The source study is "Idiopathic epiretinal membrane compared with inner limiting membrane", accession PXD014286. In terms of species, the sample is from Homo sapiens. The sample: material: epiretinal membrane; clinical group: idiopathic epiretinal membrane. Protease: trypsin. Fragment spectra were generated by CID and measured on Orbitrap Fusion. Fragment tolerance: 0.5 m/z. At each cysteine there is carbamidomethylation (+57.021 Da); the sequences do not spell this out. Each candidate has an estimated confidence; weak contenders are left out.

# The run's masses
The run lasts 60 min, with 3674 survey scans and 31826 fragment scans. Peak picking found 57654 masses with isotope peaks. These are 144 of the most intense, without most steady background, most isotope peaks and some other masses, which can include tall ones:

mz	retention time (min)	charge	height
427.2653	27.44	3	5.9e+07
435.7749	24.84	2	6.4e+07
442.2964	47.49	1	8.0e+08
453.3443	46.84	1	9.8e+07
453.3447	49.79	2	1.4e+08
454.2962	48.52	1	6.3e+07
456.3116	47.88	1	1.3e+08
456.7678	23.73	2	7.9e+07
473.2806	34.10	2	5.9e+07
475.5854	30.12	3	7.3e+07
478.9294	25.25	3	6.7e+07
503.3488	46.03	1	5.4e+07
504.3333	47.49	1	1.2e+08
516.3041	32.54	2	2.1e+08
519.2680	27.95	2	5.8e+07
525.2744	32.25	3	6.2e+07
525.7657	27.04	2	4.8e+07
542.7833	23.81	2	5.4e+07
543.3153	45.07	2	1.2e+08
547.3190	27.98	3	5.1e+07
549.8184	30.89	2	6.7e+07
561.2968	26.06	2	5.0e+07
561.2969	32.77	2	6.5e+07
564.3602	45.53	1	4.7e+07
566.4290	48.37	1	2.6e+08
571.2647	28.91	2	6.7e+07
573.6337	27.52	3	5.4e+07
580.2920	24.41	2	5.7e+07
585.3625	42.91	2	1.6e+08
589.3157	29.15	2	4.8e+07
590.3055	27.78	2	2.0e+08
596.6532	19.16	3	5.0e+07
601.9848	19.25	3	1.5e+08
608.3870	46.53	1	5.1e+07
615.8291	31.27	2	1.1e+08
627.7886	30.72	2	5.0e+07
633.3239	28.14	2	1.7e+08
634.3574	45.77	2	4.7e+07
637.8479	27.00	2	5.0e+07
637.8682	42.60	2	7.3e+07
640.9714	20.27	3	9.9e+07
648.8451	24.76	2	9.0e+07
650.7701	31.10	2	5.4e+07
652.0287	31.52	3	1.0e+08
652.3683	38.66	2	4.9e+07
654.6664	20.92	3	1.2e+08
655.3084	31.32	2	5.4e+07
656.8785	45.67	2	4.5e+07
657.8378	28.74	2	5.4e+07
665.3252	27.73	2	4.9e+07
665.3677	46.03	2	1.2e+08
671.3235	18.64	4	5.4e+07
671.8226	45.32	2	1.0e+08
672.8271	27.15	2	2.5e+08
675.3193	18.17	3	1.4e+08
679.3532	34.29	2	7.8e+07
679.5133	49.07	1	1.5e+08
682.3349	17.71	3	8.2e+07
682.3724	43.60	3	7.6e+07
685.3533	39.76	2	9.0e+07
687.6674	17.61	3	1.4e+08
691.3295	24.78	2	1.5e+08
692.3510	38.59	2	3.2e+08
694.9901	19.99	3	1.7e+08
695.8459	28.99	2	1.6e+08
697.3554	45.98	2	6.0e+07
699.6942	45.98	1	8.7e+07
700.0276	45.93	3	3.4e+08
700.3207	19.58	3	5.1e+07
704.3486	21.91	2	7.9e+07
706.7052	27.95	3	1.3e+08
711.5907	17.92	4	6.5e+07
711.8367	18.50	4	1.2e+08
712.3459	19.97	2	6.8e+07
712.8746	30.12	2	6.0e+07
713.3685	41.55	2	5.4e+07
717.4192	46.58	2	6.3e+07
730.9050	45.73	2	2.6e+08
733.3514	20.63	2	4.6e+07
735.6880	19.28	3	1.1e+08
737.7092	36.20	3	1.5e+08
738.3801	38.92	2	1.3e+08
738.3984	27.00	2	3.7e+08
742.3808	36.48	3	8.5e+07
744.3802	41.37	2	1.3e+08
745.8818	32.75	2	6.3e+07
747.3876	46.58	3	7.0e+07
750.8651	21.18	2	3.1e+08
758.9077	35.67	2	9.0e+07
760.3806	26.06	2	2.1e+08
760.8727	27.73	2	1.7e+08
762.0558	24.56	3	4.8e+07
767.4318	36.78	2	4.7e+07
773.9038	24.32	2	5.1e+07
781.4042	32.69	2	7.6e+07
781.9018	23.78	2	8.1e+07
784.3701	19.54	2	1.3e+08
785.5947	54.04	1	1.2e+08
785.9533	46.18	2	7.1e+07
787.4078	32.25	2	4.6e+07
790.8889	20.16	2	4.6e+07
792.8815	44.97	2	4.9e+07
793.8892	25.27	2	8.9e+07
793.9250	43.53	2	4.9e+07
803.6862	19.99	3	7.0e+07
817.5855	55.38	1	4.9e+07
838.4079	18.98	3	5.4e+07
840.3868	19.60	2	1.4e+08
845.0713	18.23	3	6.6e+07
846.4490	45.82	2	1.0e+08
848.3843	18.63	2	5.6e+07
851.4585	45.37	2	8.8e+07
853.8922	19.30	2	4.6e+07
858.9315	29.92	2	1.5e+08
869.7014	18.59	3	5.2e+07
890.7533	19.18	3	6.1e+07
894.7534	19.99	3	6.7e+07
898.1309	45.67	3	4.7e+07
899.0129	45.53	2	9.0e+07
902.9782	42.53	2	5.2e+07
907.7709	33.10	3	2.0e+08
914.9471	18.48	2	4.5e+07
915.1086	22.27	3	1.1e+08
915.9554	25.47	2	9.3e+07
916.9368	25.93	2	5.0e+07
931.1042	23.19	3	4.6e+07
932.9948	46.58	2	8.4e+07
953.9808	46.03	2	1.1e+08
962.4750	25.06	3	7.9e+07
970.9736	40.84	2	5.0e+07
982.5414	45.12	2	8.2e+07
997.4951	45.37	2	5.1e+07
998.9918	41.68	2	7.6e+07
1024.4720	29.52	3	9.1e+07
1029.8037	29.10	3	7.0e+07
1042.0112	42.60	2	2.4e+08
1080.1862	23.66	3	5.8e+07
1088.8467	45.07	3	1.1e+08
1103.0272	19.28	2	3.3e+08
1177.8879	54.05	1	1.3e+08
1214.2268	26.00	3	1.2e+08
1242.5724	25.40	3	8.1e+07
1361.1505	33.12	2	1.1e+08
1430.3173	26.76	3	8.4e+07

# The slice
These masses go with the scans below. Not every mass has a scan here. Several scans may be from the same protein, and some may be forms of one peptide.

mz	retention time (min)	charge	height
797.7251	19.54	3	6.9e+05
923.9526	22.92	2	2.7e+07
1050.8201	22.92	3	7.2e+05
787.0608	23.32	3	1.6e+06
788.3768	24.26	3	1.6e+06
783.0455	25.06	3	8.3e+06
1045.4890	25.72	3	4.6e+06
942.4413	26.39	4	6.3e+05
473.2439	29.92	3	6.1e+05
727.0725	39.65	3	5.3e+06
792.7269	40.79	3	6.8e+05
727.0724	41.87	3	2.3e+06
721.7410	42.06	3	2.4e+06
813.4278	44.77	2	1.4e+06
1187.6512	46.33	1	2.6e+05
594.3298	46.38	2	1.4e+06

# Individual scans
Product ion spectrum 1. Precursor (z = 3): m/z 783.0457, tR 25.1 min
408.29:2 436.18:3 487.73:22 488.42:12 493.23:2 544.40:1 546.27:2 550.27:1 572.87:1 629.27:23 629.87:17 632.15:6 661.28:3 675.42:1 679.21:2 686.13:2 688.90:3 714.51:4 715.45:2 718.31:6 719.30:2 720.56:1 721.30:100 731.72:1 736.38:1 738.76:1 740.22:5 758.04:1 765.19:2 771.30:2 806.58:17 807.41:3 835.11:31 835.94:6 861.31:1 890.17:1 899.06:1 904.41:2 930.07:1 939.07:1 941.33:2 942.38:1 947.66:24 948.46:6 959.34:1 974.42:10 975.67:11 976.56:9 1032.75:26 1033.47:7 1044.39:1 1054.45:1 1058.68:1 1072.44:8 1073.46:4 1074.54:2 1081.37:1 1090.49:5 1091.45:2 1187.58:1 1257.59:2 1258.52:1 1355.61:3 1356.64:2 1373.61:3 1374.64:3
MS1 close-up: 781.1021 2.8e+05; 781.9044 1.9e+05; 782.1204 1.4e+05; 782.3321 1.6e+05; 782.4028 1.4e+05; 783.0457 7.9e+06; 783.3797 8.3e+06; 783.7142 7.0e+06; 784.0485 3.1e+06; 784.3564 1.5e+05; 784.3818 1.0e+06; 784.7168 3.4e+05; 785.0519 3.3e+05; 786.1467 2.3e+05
Marked peaks: 436.18 = b5-H2O | 487.73 = y9++ | 629.27 = y12++ | 632.15 = y19+++ | 661.28 = b7-H2O | 688.90 = y21+++ | 714.51 = y14++ | 718.31 = b8-H2O | 719.30 = b8-H2O iso1 | 721.30 = y22+++ | 740.22 = y23+++ | 806.58 = y16++ | 835.11 = y17++ | 947.66 = y19++ | 974.42 = y9 | 975.67 = y20++ | 1032.75 = y21++ | 1090.49 = b12 | 1091.45 = b12 iso1 | 1355.61 = b15-H2O | 1356.64 = b15-H2O iso1 | 1373.61 = b15 | 1374.64 = b15 iso1
Assignment: EGPP(+15.99)GPQGPSGLP(+15.99)GIP(+15.99)GEEGKEGR
Probability correct: 75%
Protein: Collagen alpha-1(XXII) chain (COL22A1, Q8NFW1), if the peptide is right

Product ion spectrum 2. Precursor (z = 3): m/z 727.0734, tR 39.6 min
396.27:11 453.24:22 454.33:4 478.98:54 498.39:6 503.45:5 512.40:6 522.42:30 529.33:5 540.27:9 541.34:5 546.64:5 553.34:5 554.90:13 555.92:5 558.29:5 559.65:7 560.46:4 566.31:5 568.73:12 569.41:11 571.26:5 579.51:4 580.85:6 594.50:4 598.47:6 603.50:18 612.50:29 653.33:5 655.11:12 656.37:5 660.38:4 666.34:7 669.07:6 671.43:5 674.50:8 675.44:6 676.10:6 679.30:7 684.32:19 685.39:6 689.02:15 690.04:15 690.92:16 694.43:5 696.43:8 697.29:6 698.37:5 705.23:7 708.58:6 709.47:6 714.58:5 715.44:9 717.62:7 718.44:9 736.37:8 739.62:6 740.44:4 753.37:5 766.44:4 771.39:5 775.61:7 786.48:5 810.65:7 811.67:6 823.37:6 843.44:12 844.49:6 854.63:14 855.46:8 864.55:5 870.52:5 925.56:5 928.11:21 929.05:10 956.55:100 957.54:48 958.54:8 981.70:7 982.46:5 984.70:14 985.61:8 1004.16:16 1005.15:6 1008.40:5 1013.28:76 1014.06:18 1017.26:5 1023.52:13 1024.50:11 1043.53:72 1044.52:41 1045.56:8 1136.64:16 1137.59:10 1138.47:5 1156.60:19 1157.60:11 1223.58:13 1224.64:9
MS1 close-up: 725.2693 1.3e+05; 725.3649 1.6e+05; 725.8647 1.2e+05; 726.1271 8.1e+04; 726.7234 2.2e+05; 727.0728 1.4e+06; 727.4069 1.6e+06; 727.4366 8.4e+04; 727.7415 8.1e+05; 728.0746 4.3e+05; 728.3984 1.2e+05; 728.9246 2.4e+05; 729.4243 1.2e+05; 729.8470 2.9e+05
Marked peaks: 453.24 = b5 | 454.33 = b5 iso1 | 478.98 = y9++ | 522.42 = y10++ | 558.29 = y5 | 566.31 = b6 | 568.73 = b12++ | 603.50 = b13-H2O++ | 612.50 = b13++ | 671.43 = y6 | 718.44 = b8-H2O | 736.37 = b8 | 786.48 = y7 | 823.37 = b9 | 843.44 = y8 | 844.49 = y8 iso1 | 928.11 = y18++ | 956.55 = y9 | 957.54 = y9 iso1 | 1004.16 = y20-H2O++ | 1013.28 = y20++ | 1023.52 = b11 | 1024.50 = b11 iso1 | 1043.53 = y10 | 1044.52 = y10 iso1 | 1136.64 = b12 | 1137.59 = b12 iso1 | 1156.60 = y11 | 1157.60 = y11 iso1 | 1223.58 = b13 | 1224.64 = b13 iso1
Assignment: GPP(+15.99)GKP(+15.99)GLSSLLSP(+15.99)GDINLLAK
Probability correct: 70%
Protein: Collagen alpha-1(XXII) chain (COL22A1, Q8NFW1), if the peptide is right

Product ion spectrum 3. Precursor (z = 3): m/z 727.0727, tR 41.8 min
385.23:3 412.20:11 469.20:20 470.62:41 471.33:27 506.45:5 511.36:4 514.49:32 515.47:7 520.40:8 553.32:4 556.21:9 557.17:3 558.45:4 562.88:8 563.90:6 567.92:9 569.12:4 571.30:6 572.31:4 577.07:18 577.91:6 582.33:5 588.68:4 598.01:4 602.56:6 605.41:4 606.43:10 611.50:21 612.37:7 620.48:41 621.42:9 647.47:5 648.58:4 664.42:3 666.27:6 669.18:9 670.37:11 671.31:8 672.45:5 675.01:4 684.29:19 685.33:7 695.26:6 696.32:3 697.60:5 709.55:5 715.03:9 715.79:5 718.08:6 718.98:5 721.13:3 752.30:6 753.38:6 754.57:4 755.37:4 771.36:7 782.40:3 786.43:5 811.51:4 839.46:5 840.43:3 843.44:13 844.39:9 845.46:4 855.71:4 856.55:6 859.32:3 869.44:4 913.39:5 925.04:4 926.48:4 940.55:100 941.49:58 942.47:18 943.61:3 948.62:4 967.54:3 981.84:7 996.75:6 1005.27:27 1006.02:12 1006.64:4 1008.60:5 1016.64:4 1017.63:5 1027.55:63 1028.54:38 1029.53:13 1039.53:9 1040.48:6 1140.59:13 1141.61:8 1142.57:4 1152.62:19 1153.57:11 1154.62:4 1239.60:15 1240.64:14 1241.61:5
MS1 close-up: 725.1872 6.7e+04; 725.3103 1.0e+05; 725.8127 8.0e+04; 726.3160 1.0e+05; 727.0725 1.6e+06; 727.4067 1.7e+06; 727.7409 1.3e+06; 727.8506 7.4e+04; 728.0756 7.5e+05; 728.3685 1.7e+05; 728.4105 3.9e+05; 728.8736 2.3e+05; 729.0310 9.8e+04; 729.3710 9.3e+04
Marked peaks: 469.20 = b5 | 470.62 = y9++ | 514.49 = y10++ | 520.40 = b11++ | 567.92 = b12-H2O++ | 577.07 = b12++ | 582.33 = b6 | 611.50 = b13-H2O++ | 620.48 = b13++ | 669.18 = b14++ | 752.30 = b8 | 786.43 = y7 | 839.46 = b9 | 843.44 = y8 | 844.39 = y8 iso1 | 926.48 = b10 | 940.55 = y9 | 941.49 = y9 iso1 | 948.62 = y19++ | 1005.27 = y20++ | 1027.55 = y10 | 1028.54 = y10 iso1 | 1039.53 = b11 | 1040.48 = b11 iso1 | 1140.59 = y11 | 1141.61 = y11 iso1 | 1152.62 = b12 | 1153.57 = b12 iso1 | 1239.60 = b13 | 1240.64 = b13 iso1
Assignment: GP(+15.99)P(+15.99)GKP(+15.99)GLSSLLSPGDINLLAK
Probability correct: 75%
Protein: Collagen alpha-1(XXII) chain (COL22A1, Q8NFW1), if the peptide is right

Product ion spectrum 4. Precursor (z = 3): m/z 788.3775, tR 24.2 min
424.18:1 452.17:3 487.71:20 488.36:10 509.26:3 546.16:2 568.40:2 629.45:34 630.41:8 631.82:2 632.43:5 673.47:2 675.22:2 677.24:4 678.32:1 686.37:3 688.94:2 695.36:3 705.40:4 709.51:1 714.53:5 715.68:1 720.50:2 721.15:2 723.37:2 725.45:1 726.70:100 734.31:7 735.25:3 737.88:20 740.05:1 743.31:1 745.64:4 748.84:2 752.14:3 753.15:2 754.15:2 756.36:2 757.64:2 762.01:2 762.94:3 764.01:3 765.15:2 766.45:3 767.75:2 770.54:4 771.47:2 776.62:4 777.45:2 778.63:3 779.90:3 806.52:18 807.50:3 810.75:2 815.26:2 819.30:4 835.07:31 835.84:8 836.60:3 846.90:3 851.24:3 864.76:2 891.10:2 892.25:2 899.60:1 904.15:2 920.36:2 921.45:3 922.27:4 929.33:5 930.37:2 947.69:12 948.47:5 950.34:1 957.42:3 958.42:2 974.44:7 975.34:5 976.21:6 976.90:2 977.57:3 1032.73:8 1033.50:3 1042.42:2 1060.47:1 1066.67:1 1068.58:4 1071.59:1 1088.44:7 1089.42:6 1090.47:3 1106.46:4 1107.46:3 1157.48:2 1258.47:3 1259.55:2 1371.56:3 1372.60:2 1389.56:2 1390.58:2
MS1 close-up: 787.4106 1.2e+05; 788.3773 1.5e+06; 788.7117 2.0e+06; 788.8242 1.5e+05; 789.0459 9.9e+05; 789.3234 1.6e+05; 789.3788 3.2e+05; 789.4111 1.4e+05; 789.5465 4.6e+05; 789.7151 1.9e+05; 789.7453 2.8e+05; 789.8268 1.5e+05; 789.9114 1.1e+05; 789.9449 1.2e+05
Marked peaks: 487.71 = y9++ | 546.16 = y5 | 629.45 = y12++ | 714.53 = y14++ | 726.70 = y22+++ | 734.31 = b8-H2O | 806.52 = y16++ | 835.07 = y17++ | 947.69 = y19++ | 974.44 = y9 | 1032.73 = y21++ | 1106.46 = b12 | 1107.46 = b12 iso1 | 1389.56 = b15 | 1390.58 = b15 iso1
Assignment: EGP(+15.99)P(+15.99)GPQGPSGLP(+15.99)GIP(+15.99)GEEGKEGR
Probability correct: 70%
Protein: Collagen alpha-1(XXII) chain (COL22A1, Q8NFW1), if the peptide is right

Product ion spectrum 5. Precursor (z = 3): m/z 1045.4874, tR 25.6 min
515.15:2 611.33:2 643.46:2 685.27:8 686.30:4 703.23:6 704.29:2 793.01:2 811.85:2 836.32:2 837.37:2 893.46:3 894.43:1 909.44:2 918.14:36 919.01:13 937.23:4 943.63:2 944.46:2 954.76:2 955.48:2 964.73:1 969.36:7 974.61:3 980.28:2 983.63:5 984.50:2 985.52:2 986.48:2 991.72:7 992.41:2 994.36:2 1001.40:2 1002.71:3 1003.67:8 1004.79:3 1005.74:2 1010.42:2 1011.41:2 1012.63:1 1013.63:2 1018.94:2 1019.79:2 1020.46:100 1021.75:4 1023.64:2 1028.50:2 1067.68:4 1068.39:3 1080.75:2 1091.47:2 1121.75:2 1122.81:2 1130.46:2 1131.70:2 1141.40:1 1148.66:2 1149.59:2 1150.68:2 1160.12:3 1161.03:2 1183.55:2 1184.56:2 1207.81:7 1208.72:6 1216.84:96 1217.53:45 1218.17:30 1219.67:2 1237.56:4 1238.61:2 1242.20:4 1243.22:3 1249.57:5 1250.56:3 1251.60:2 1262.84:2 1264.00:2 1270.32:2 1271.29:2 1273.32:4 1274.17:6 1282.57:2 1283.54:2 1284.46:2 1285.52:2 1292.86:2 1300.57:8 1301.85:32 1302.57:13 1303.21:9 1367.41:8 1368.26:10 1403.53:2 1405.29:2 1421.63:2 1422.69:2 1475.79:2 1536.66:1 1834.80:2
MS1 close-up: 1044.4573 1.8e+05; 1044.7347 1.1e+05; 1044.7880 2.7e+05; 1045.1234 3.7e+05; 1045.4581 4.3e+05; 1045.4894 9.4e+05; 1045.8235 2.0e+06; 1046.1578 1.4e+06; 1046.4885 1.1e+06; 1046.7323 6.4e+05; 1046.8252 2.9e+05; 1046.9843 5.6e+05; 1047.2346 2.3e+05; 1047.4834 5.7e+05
Marked peaks: 611.33 = y6 | 685.27 = b8-H2O | 686.30 = b8-H2O iso1 | 703.23 = b8 | 704.29 = b8 iso1 | 836.32 = y8 | 893.46 = y9 | 894.43 = y9 iso1 | 918.14 = y19++ | 943.63 = b20++ | 974.61 = y20++ | 1020.46 = y32-H2O+++ | 1067.68 = y22++ | 1160.12 = y24++ | 1216.84 = y25++ | 1249.57 = y13 | 1250.56 = y13 iso1 | 1273.32 = y26++ | 1300.57 = b14 | 1301.85 = y27++ | 1367.41 = y28++ | 1421.63 = y15 | 1422.69 = y15 iso1
Assignment: GESGAMGLP(+15.99)GQEGLP(+15.99)GKDGDTGPTGPQGPQGPR
Probability correct: 75%
Protein: Collagen alpha-1(XXII) chain (COL22A1, Q8NFW1), if the peptide is right

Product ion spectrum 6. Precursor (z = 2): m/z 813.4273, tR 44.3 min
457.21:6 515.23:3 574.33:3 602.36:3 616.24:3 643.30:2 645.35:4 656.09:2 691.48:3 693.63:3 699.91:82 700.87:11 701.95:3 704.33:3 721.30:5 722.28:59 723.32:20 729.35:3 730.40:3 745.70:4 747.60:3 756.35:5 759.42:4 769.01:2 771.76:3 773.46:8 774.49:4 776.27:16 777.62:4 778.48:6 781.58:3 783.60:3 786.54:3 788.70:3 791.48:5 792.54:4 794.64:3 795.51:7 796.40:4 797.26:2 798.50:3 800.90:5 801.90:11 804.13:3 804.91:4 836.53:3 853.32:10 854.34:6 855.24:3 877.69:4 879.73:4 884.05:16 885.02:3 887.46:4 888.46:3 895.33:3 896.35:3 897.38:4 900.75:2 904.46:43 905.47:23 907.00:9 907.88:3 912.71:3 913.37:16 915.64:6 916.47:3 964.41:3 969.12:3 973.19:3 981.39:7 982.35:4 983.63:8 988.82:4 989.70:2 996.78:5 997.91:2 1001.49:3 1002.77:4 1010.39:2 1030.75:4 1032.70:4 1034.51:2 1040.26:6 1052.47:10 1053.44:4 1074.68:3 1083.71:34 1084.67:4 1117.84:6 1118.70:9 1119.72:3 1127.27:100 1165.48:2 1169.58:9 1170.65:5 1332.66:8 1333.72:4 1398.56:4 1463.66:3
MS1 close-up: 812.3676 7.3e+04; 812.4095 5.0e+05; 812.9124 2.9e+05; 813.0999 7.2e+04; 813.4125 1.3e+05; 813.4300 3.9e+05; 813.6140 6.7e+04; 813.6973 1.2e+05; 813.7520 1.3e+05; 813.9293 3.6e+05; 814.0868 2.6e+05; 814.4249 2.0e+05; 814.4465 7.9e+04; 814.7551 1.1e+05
Marked peaks: 457.21 = y3 | 574.33 = b5 | 645.35 = b6 | 704.33 = y6-H2O | 722.28 = y6 | 723.32 = y6 iso1 | 756.35 = b7-NH3 | 773.46 = b7 | 774.49 = b7 iso1 | 853.32 = y7 | 854.34 = y7 iso1 | 887.46 = b8-NH3 | 904.46 = b8 | 905.47 = b8 iso1 | 964.41 = y8-NH3 | 981.39 = y8 | 982.35 = y8 iso1 | 1001.49 = b9 | 1052.47 = y9 | 1053.44 = y9 iso1 | 1165.48 = y10 | 1169.58 = b11 | 1170.65 = b11 iso1 | 1332.66 = b12 | 1333.72 = b12 iso1
Assignment: LAYLLAQMPPAYM(+15.99)K
Probability correct: 99%
Protein: Collagen alpha-1(XXII) chain (COL22A1, Q8NFW1)

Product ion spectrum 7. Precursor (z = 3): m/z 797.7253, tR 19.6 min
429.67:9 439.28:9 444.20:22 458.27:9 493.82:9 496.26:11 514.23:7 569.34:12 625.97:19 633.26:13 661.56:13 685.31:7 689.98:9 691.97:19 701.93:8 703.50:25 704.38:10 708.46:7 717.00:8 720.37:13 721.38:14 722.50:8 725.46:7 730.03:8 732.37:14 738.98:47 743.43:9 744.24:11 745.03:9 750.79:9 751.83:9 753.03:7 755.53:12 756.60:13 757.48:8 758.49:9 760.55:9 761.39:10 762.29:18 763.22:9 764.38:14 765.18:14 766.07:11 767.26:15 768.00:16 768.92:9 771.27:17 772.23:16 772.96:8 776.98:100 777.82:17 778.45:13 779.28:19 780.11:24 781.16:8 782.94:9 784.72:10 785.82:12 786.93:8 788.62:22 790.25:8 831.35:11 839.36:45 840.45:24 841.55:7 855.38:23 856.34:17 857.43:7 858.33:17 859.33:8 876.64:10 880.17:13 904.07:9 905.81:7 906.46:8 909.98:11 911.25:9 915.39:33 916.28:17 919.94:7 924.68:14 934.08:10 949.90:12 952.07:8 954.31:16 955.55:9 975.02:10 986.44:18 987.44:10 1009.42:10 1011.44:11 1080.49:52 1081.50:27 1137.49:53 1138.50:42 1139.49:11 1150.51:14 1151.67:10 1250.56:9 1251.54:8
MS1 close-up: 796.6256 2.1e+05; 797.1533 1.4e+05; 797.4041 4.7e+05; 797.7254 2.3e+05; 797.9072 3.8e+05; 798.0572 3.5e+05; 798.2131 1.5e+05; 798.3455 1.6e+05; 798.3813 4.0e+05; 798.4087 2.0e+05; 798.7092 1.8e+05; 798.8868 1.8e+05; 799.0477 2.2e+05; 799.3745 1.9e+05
Marked peaks: 633.26 = y6 | 691.97 = y14++ | 703.50 = b15++ | 708.46 = b8-H2O | 720.37 = y15++ | 738.98 = b16++ | 761.39 = y7 | 776.98 = y16++ | 839.36 = b9 | 840.45 = b9 iso1 | 858.33 = y8 | 859.33 = y8 iso1 | 880.17 = b19++ | 915.39 = y9 | 916.28 = y9 iso1 | 952.07 = b21++ | 975.02 = y20++ | 986.44 = y10 | 987.44 = y10 iso1 | 1009.42 = b11
Assignment: KGEAGP(+15.99)P(+15.99)GLP(+15.99)GP(+15.99)P(+15.99)GIAGPQGSQGER
Probability correct: 35%
Protein: Collagen alpha-1(XXII) chain (COL22A1, Q8NFW1), if the peptide is right

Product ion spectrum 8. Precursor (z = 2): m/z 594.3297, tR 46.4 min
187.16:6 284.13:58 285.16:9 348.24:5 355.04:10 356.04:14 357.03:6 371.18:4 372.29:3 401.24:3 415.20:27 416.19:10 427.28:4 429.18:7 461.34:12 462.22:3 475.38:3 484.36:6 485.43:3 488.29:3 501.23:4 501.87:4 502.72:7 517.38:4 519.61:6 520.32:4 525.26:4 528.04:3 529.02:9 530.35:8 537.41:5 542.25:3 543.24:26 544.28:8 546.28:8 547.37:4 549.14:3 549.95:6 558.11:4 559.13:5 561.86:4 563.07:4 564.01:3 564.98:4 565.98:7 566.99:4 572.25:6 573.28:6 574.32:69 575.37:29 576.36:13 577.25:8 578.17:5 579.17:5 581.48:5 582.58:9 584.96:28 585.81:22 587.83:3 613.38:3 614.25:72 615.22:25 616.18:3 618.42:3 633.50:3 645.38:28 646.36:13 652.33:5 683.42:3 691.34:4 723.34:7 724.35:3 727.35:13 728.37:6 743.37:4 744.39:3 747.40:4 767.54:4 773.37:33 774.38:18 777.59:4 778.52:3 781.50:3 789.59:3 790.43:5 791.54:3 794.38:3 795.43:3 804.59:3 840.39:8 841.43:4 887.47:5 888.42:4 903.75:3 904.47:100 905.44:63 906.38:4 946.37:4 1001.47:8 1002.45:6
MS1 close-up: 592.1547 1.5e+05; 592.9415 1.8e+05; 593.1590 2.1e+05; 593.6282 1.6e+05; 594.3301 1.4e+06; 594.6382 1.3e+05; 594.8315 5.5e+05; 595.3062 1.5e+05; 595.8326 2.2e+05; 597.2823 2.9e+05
Against scan 6, this peptide measures about 438.20 Da lighter. Recurring here: scan 6's b5, b6, b7, b8 and b9. Moved by the same mass: scan 6's y6 to 284.13 (y3 here), y7 to 415.20 (y4 here), y8 to 543.24 (y5 here), y9 to 614.25 (y6 here), y10 to 727.35 (y7 here).
Marked peaks: 187.16 = y2 | 284.13 = y3 | 348.24 = b3 | 415.20 = y4 | 416.19 = y4 iso1 | 461.34 = b4 | 462.22 = b4 iso1 | 543.24 = y5 | 544.28 = y5 iso1 | 574.32 = b5 | 575.37 = b5 iso1 | 614.25 = y6 | 615.22 = y6 iso1 | 645.38 = b6 | 646.36 = b6 iso1 | 727.35 = y7 | 728.37 = y7 iso1 | 773.37 = b7 | 774.38 = b7 iso1 | 840.39 = y8 | 841.43 = y8 iso1 | 887.47 = b8-NH3 | 904.47 = b8 | 905.44 = b8 iso1 | 1001.47 = b9 | 1002.45 = b9 iso1
Assignment: LAYLLAQMPPA
Probability correct: 99%
Protein: Collagen alpha-1(XXII) chain (COL22A1, Q8NFW1)

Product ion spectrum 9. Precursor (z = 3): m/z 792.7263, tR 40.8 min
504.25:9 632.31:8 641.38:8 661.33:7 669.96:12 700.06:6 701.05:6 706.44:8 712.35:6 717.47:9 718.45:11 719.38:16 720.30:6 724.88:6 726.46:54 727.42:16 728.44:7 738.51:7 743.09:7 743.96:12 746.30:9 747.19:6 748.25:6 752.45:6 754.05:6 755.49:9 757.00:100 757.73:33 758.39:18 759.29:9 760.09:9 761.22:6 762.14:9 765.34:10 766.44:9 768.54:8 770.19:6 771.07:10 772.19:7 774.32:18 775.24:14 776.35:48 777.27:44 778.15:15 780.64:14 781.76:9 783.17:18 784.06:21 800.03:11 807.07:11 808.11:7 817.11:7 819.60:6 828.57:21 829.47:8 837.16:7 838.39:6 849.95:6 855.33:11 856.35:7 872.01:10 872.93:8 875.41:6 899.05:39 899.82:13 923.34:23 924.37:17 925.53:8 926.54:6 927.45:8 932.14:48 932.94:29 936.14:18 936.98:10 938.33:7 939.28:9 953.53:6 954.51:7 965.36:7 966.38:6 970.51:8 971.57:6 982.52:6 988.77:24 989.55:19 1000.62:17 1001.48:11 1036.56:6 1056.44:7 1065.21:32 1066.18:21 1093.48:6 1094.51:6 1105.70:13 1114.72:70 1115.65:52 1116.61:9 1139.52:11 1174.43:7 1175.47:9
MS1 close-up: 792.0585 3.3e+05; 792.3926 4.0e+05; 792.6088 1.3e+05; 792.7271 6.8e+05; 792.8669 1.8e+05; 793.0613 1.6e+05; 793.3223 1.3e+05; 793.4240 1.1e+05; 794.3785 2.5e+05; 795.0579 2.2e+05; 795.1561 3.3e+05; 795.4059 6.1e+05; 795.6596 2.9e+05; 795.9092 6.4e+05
Marked peaks: 504.25 = y4 | 632.31 = y5 | 641.38 = b11++ | 669.96 = b12++ | 719.38 = y6 | 726.46 = b13++ | 758.39 = y7-H2O | 759.29 = y7-H2O iso1 | 776.35 = y7 | 800.03 = b14++ | 872.01 = b16++ | 875.41 = b8-NH3 | 923.34 = y8 | 924.37 = y8 iso1 | 936.14 = b17++ | 1000.62 = b18++ | 1036.56 = y9 | 1065.21 = b19++ | 1093.48 = y10 | 1114.72 = b20++
Assignment: YSDRPTTAFELGLFGSQEEVK selected as M+2
Probability correct: 99%
Protein: Collagen alpha-1(XXII) chain (COL22A1, Q8NFW1)

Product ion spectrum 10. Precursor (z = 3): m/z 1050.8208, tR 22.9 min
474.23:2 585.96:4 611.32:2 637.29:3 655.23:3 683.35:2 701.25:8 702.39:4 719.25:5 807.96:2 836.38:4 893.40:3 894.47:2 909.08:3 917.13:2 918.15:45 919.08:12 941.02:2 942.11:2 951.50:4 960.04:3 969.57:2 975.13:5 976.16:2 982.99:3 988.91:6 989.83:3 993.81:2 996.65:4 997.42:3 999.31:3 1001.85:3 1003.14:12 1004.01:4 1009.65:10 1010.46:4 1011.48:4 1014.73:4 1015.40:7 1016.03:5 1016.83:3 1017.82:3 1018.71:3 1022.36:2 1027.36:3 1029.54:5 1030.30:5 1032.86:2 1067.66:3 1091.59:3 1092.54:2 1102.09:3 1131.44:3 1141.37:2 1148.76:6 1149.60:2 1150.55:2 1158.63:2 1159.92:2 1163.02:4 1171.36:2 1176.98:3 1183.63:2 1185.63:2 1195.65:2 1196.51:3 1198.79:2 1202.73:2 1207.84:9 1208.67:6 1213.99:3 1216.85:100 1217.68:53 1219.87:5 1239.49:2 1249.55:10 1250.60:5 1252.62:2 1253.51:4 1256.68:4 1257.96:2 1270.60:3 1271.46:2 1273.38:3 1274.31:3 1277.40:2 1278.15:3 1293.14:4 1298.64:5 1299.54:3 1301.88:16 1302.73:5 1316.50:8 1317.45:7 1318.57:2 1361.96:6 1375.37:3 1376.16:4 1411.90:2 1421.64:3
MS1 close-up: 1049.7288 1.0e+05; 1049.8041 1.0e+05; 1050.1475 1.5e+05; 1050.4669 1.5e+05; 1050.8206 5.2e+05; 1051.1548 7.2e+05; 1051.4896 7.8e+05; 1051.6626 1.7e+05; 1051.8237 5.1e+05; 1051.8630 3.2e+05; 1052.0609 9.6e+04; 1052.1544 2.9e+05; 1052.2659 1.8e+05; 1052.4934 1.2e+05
Marked peaks: 611.32 = y6 | 701.25 = b8-H2O | 702.39 = b8-H2O iso1 | 719.25 = b8 | 836.38 = y8 | 893.40 = y9 | 894.47 = y9 iso1 | 918.15 = y19++ | 1003.14 = y21++ | 1091.59 = y11 | 1092.54 = y11 iso1 | 1207.84 = y25-H2O++ or y25-NH3++ | 1216.85 = y25++ | 1249.55 = y13 | 1250.60 = y13 iso1 | 1301.88 = y27++ | 1316.50 = b14 | 1317.45 = b14 iso1 | 1421.64 = y15
Assignment: GESGAM(+15.99)GLP(+15.99)GQEGLP(+15.99)GKDGDTGPTGPQGPQGPR
Probability correct: 75%
Protein: Collagen alpha-1(XXII) chain (COL22A1, Q8NFW1), if the peptide is right

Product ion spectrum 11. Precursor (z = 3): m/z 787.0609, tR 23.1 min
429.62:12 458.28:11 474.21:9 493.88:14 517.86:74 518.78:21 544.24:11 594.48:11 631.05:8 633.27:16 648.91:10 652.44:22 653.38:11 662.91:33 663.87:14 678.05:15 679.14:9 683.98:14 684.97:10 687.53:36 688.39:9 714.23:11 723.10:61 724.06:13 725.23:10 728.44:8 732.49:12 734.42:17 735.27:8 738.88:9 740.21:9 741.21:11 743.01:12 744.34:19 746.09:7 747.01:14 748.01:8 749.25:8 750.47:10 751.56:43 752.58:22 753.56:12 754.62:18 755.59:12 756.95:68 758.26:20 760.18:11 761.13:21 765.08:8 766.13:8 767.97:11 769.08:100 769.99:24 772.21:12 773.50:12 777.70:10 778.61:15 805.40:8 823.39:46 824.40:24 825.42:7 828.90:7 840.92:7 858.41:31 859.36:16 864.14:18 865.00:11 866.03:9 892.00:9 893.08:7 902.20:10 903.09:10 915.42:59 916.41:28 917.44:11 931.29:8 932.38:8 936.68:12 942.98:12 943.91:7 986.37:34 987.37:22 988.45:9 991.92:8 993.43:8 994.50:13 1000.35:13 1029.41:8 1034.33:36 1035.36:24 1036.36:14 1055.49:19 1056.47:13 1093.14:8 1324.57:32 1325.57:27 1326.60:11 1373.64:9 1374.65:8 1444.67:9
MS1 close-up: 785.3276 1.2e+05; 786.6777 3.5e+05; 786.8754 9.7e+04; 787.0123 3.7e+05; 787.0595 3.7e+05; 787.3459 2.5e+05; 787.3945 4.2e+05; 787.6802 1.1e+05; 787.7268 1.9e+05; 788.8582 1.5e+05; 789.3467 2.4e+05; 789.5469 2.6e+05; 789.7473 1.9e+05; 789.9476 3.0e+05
Marked peaks: 493.88 = y10++ | 631.05 = b14++ | 633.27 = y6 | 683.98 = y14++ | 687.53 = b15++ | 723.10 = b16++ | 751.56 = b17++ | 769.08 = y16++ | 805.40 = b9-H2O | 823.39 = b9 | 824.40 = b9 iso1 | 858.41 = y8 | 859.36 = y8 iso1 | 864.14 = b19++ | 915.42 = y9 | 916.41 = y9 iso1 | 986.37 = y10 | 993.43 = b11 | 1093.14 = b24++ | 1373.64 = b15 | 1374.65 = b15 iso1 | 1444.67 = b16
Assignment: KGEAGPP(+15.99)GLP(+15.99)GPP(+15.99)GIAGPQGSQGER
Probability correct: 60%
Other candidates: KGEAGP(+15.99)PGLP(+15.99)GPP(+15.99)GIAGPQGSQGER, probability 5%
The fragments leave the site open.
Protein: Collagen alpha-1(XXII) chain (COL22A1, Q8NFW1), if the peptide is right

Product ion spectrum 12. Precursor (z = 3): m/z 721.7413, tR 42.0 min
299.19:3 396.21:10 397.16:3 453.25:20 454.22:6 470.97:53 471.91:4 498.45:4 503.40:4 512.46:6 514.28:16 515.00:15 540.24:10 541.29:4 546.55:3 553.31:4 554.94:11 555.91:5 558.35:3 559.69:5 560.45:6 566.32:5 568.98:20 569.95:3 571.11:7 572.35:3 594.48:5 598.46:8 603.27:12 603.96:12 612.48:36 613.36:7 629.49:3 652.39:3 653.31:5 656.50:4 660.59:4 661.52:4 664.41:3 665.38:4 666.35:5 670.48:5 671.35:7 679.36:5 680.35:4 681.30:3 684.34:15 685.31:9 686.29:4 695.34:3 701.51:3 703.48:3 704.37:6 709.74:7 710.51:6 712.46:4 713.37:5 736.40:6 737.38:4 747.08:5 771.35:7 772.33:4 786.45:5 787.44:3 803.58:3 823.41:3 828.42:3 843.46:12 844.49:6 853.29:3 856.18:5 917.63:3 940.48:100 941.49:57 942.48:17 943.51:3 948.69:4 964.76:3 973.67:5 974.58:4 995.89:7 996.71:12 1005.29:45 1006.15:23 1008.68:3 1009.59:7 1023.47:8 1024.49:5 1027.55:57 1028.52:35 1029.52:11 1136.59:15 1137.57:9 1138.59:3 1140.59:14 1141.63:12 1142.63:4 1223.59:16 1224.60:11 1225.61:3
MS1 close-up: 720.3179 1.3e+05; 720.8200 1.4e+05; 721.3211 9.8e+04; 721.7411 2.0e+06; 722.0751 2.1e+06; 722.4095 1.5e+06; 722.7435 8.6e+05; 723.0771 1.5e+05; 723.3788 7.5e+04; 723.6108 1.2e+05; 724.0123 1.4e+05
Marked peaks: 453.25 = b5 | 454.22 = b5 iso1 | 470.97 = y9++ | 514.28 = y10++ | 540.24 = y5-H2O | 558.35 = y5 | 566.32 = b6 | 568.98 = b12++ | 603.27 = b13-H2O++ | 612.48 = b13++ | 736.40 = b8 | 737.38 = b8 iso1 | 786.45 = y7 | 787.44 = y7 iso1 | 823.41 = b9 | 843.46 = y8 | 844.49 = y8 iso1 | 940.48 = y9 | 941.49 = y9 iso1 | 1005.29 = y20++ | 1023.47 = b11 | 1024.49 = b11 iso1 | 1027.55 = y10 | 1028.52 = y10 iso1 | 1136.59 = b12 | 1137.57 = b12 iso1 | 1140.59 = y11 | 1141.63 = y11 iso1 | 1223.59 = b13 | 1224.60 = b13 iso1
Assignment: GPP(+15.99)GKP(+15.99)GLSSLLSPGDINLLAK
Probability correct: 70%
Protein: Collagen alpha-1(XXII) chain (COL22A1, Q8NFW1), if the peptide is right

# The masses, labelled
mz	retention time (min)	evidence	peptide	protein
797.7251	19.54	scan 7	KGEAGP(+15.99)P(+15.99)GLP(+15.99)GP(+15.99)P(+15.99)GIAGPQGSQGER (only a guess)	COL22A1, if the peptide is right
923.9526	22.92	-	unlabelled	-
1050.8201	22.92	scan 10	GESGAM(+15.99)GLP(+15.99)GQEGLP(+15.99)GKDGDTGPTGPQGPQGPR (uncertain)	COL22A1, if the peptide is right
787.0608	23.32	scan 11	KGEAGPP(+15.99)GLP(+15.99)GPP(+15.99)GIAGPQGSQGER (uncertain)	COL22A1, if the peptide is right
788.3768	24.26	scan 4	EGP(+15.99)P(+15.99)GPQGPSGLP(+15.99)GIP(+15.99)GEEGKEGR (uncertain)	COL22A1, if the peptide is right
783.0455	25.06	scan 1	EGPP(+15.99)GPQGPSGLP(+15.99)GIP(+15.99)GEEGKEGR (uncertain)	COL22A1, if the peptide is right
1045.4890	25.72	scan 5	GESGAMGLP(+15.99)GQEGLP(+15.99)GKDGDTGPTGPQGPQGPR (uncertain)	COL22A1, if the peptide is right
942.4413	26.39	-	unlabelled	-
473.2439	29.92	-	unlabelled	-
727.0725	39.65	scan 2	GPP(+15.99)GKP(+15.99)GLSSLLSP(+15.99)GDINLLAK (uncertain)	COL22A1, if the peptide is right
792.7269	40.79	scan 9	YSDRPTTAFELGLFGSQEEVK selected as M+2	COL22A1
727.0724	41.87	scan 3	GP(+15.99)P(+15.99)GKP(+15.99)GLSSLLSPGDINLLAK (uncertain)	COL22A1, if the peptide is right
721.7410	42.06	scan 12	GPP(+15.99)GKP(+15.99)GLSSLLSPGDINLLAK (uncertain)	COL22A1, if the peptide is right
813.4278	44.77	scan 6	LAYLLAQMPPAYM(+15.99)K	COL22A1
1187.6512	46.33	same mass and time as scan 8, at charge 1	LAYLLAQMPPA	COL22A1
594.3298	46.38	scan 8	LAYLLAQMPPA	COL22A1

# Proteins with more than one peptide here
- Scans 6, 8 and 9: 3 peptides of Collagen alpha-1(XXII) chain (COL22A1, Q8NFW1). These scans cover residues 82-102 and 1480-1493 of its 1626 residues. Scans 1, 2, 3, 4, 5, 7, 10, 11 and 12 may belong here too.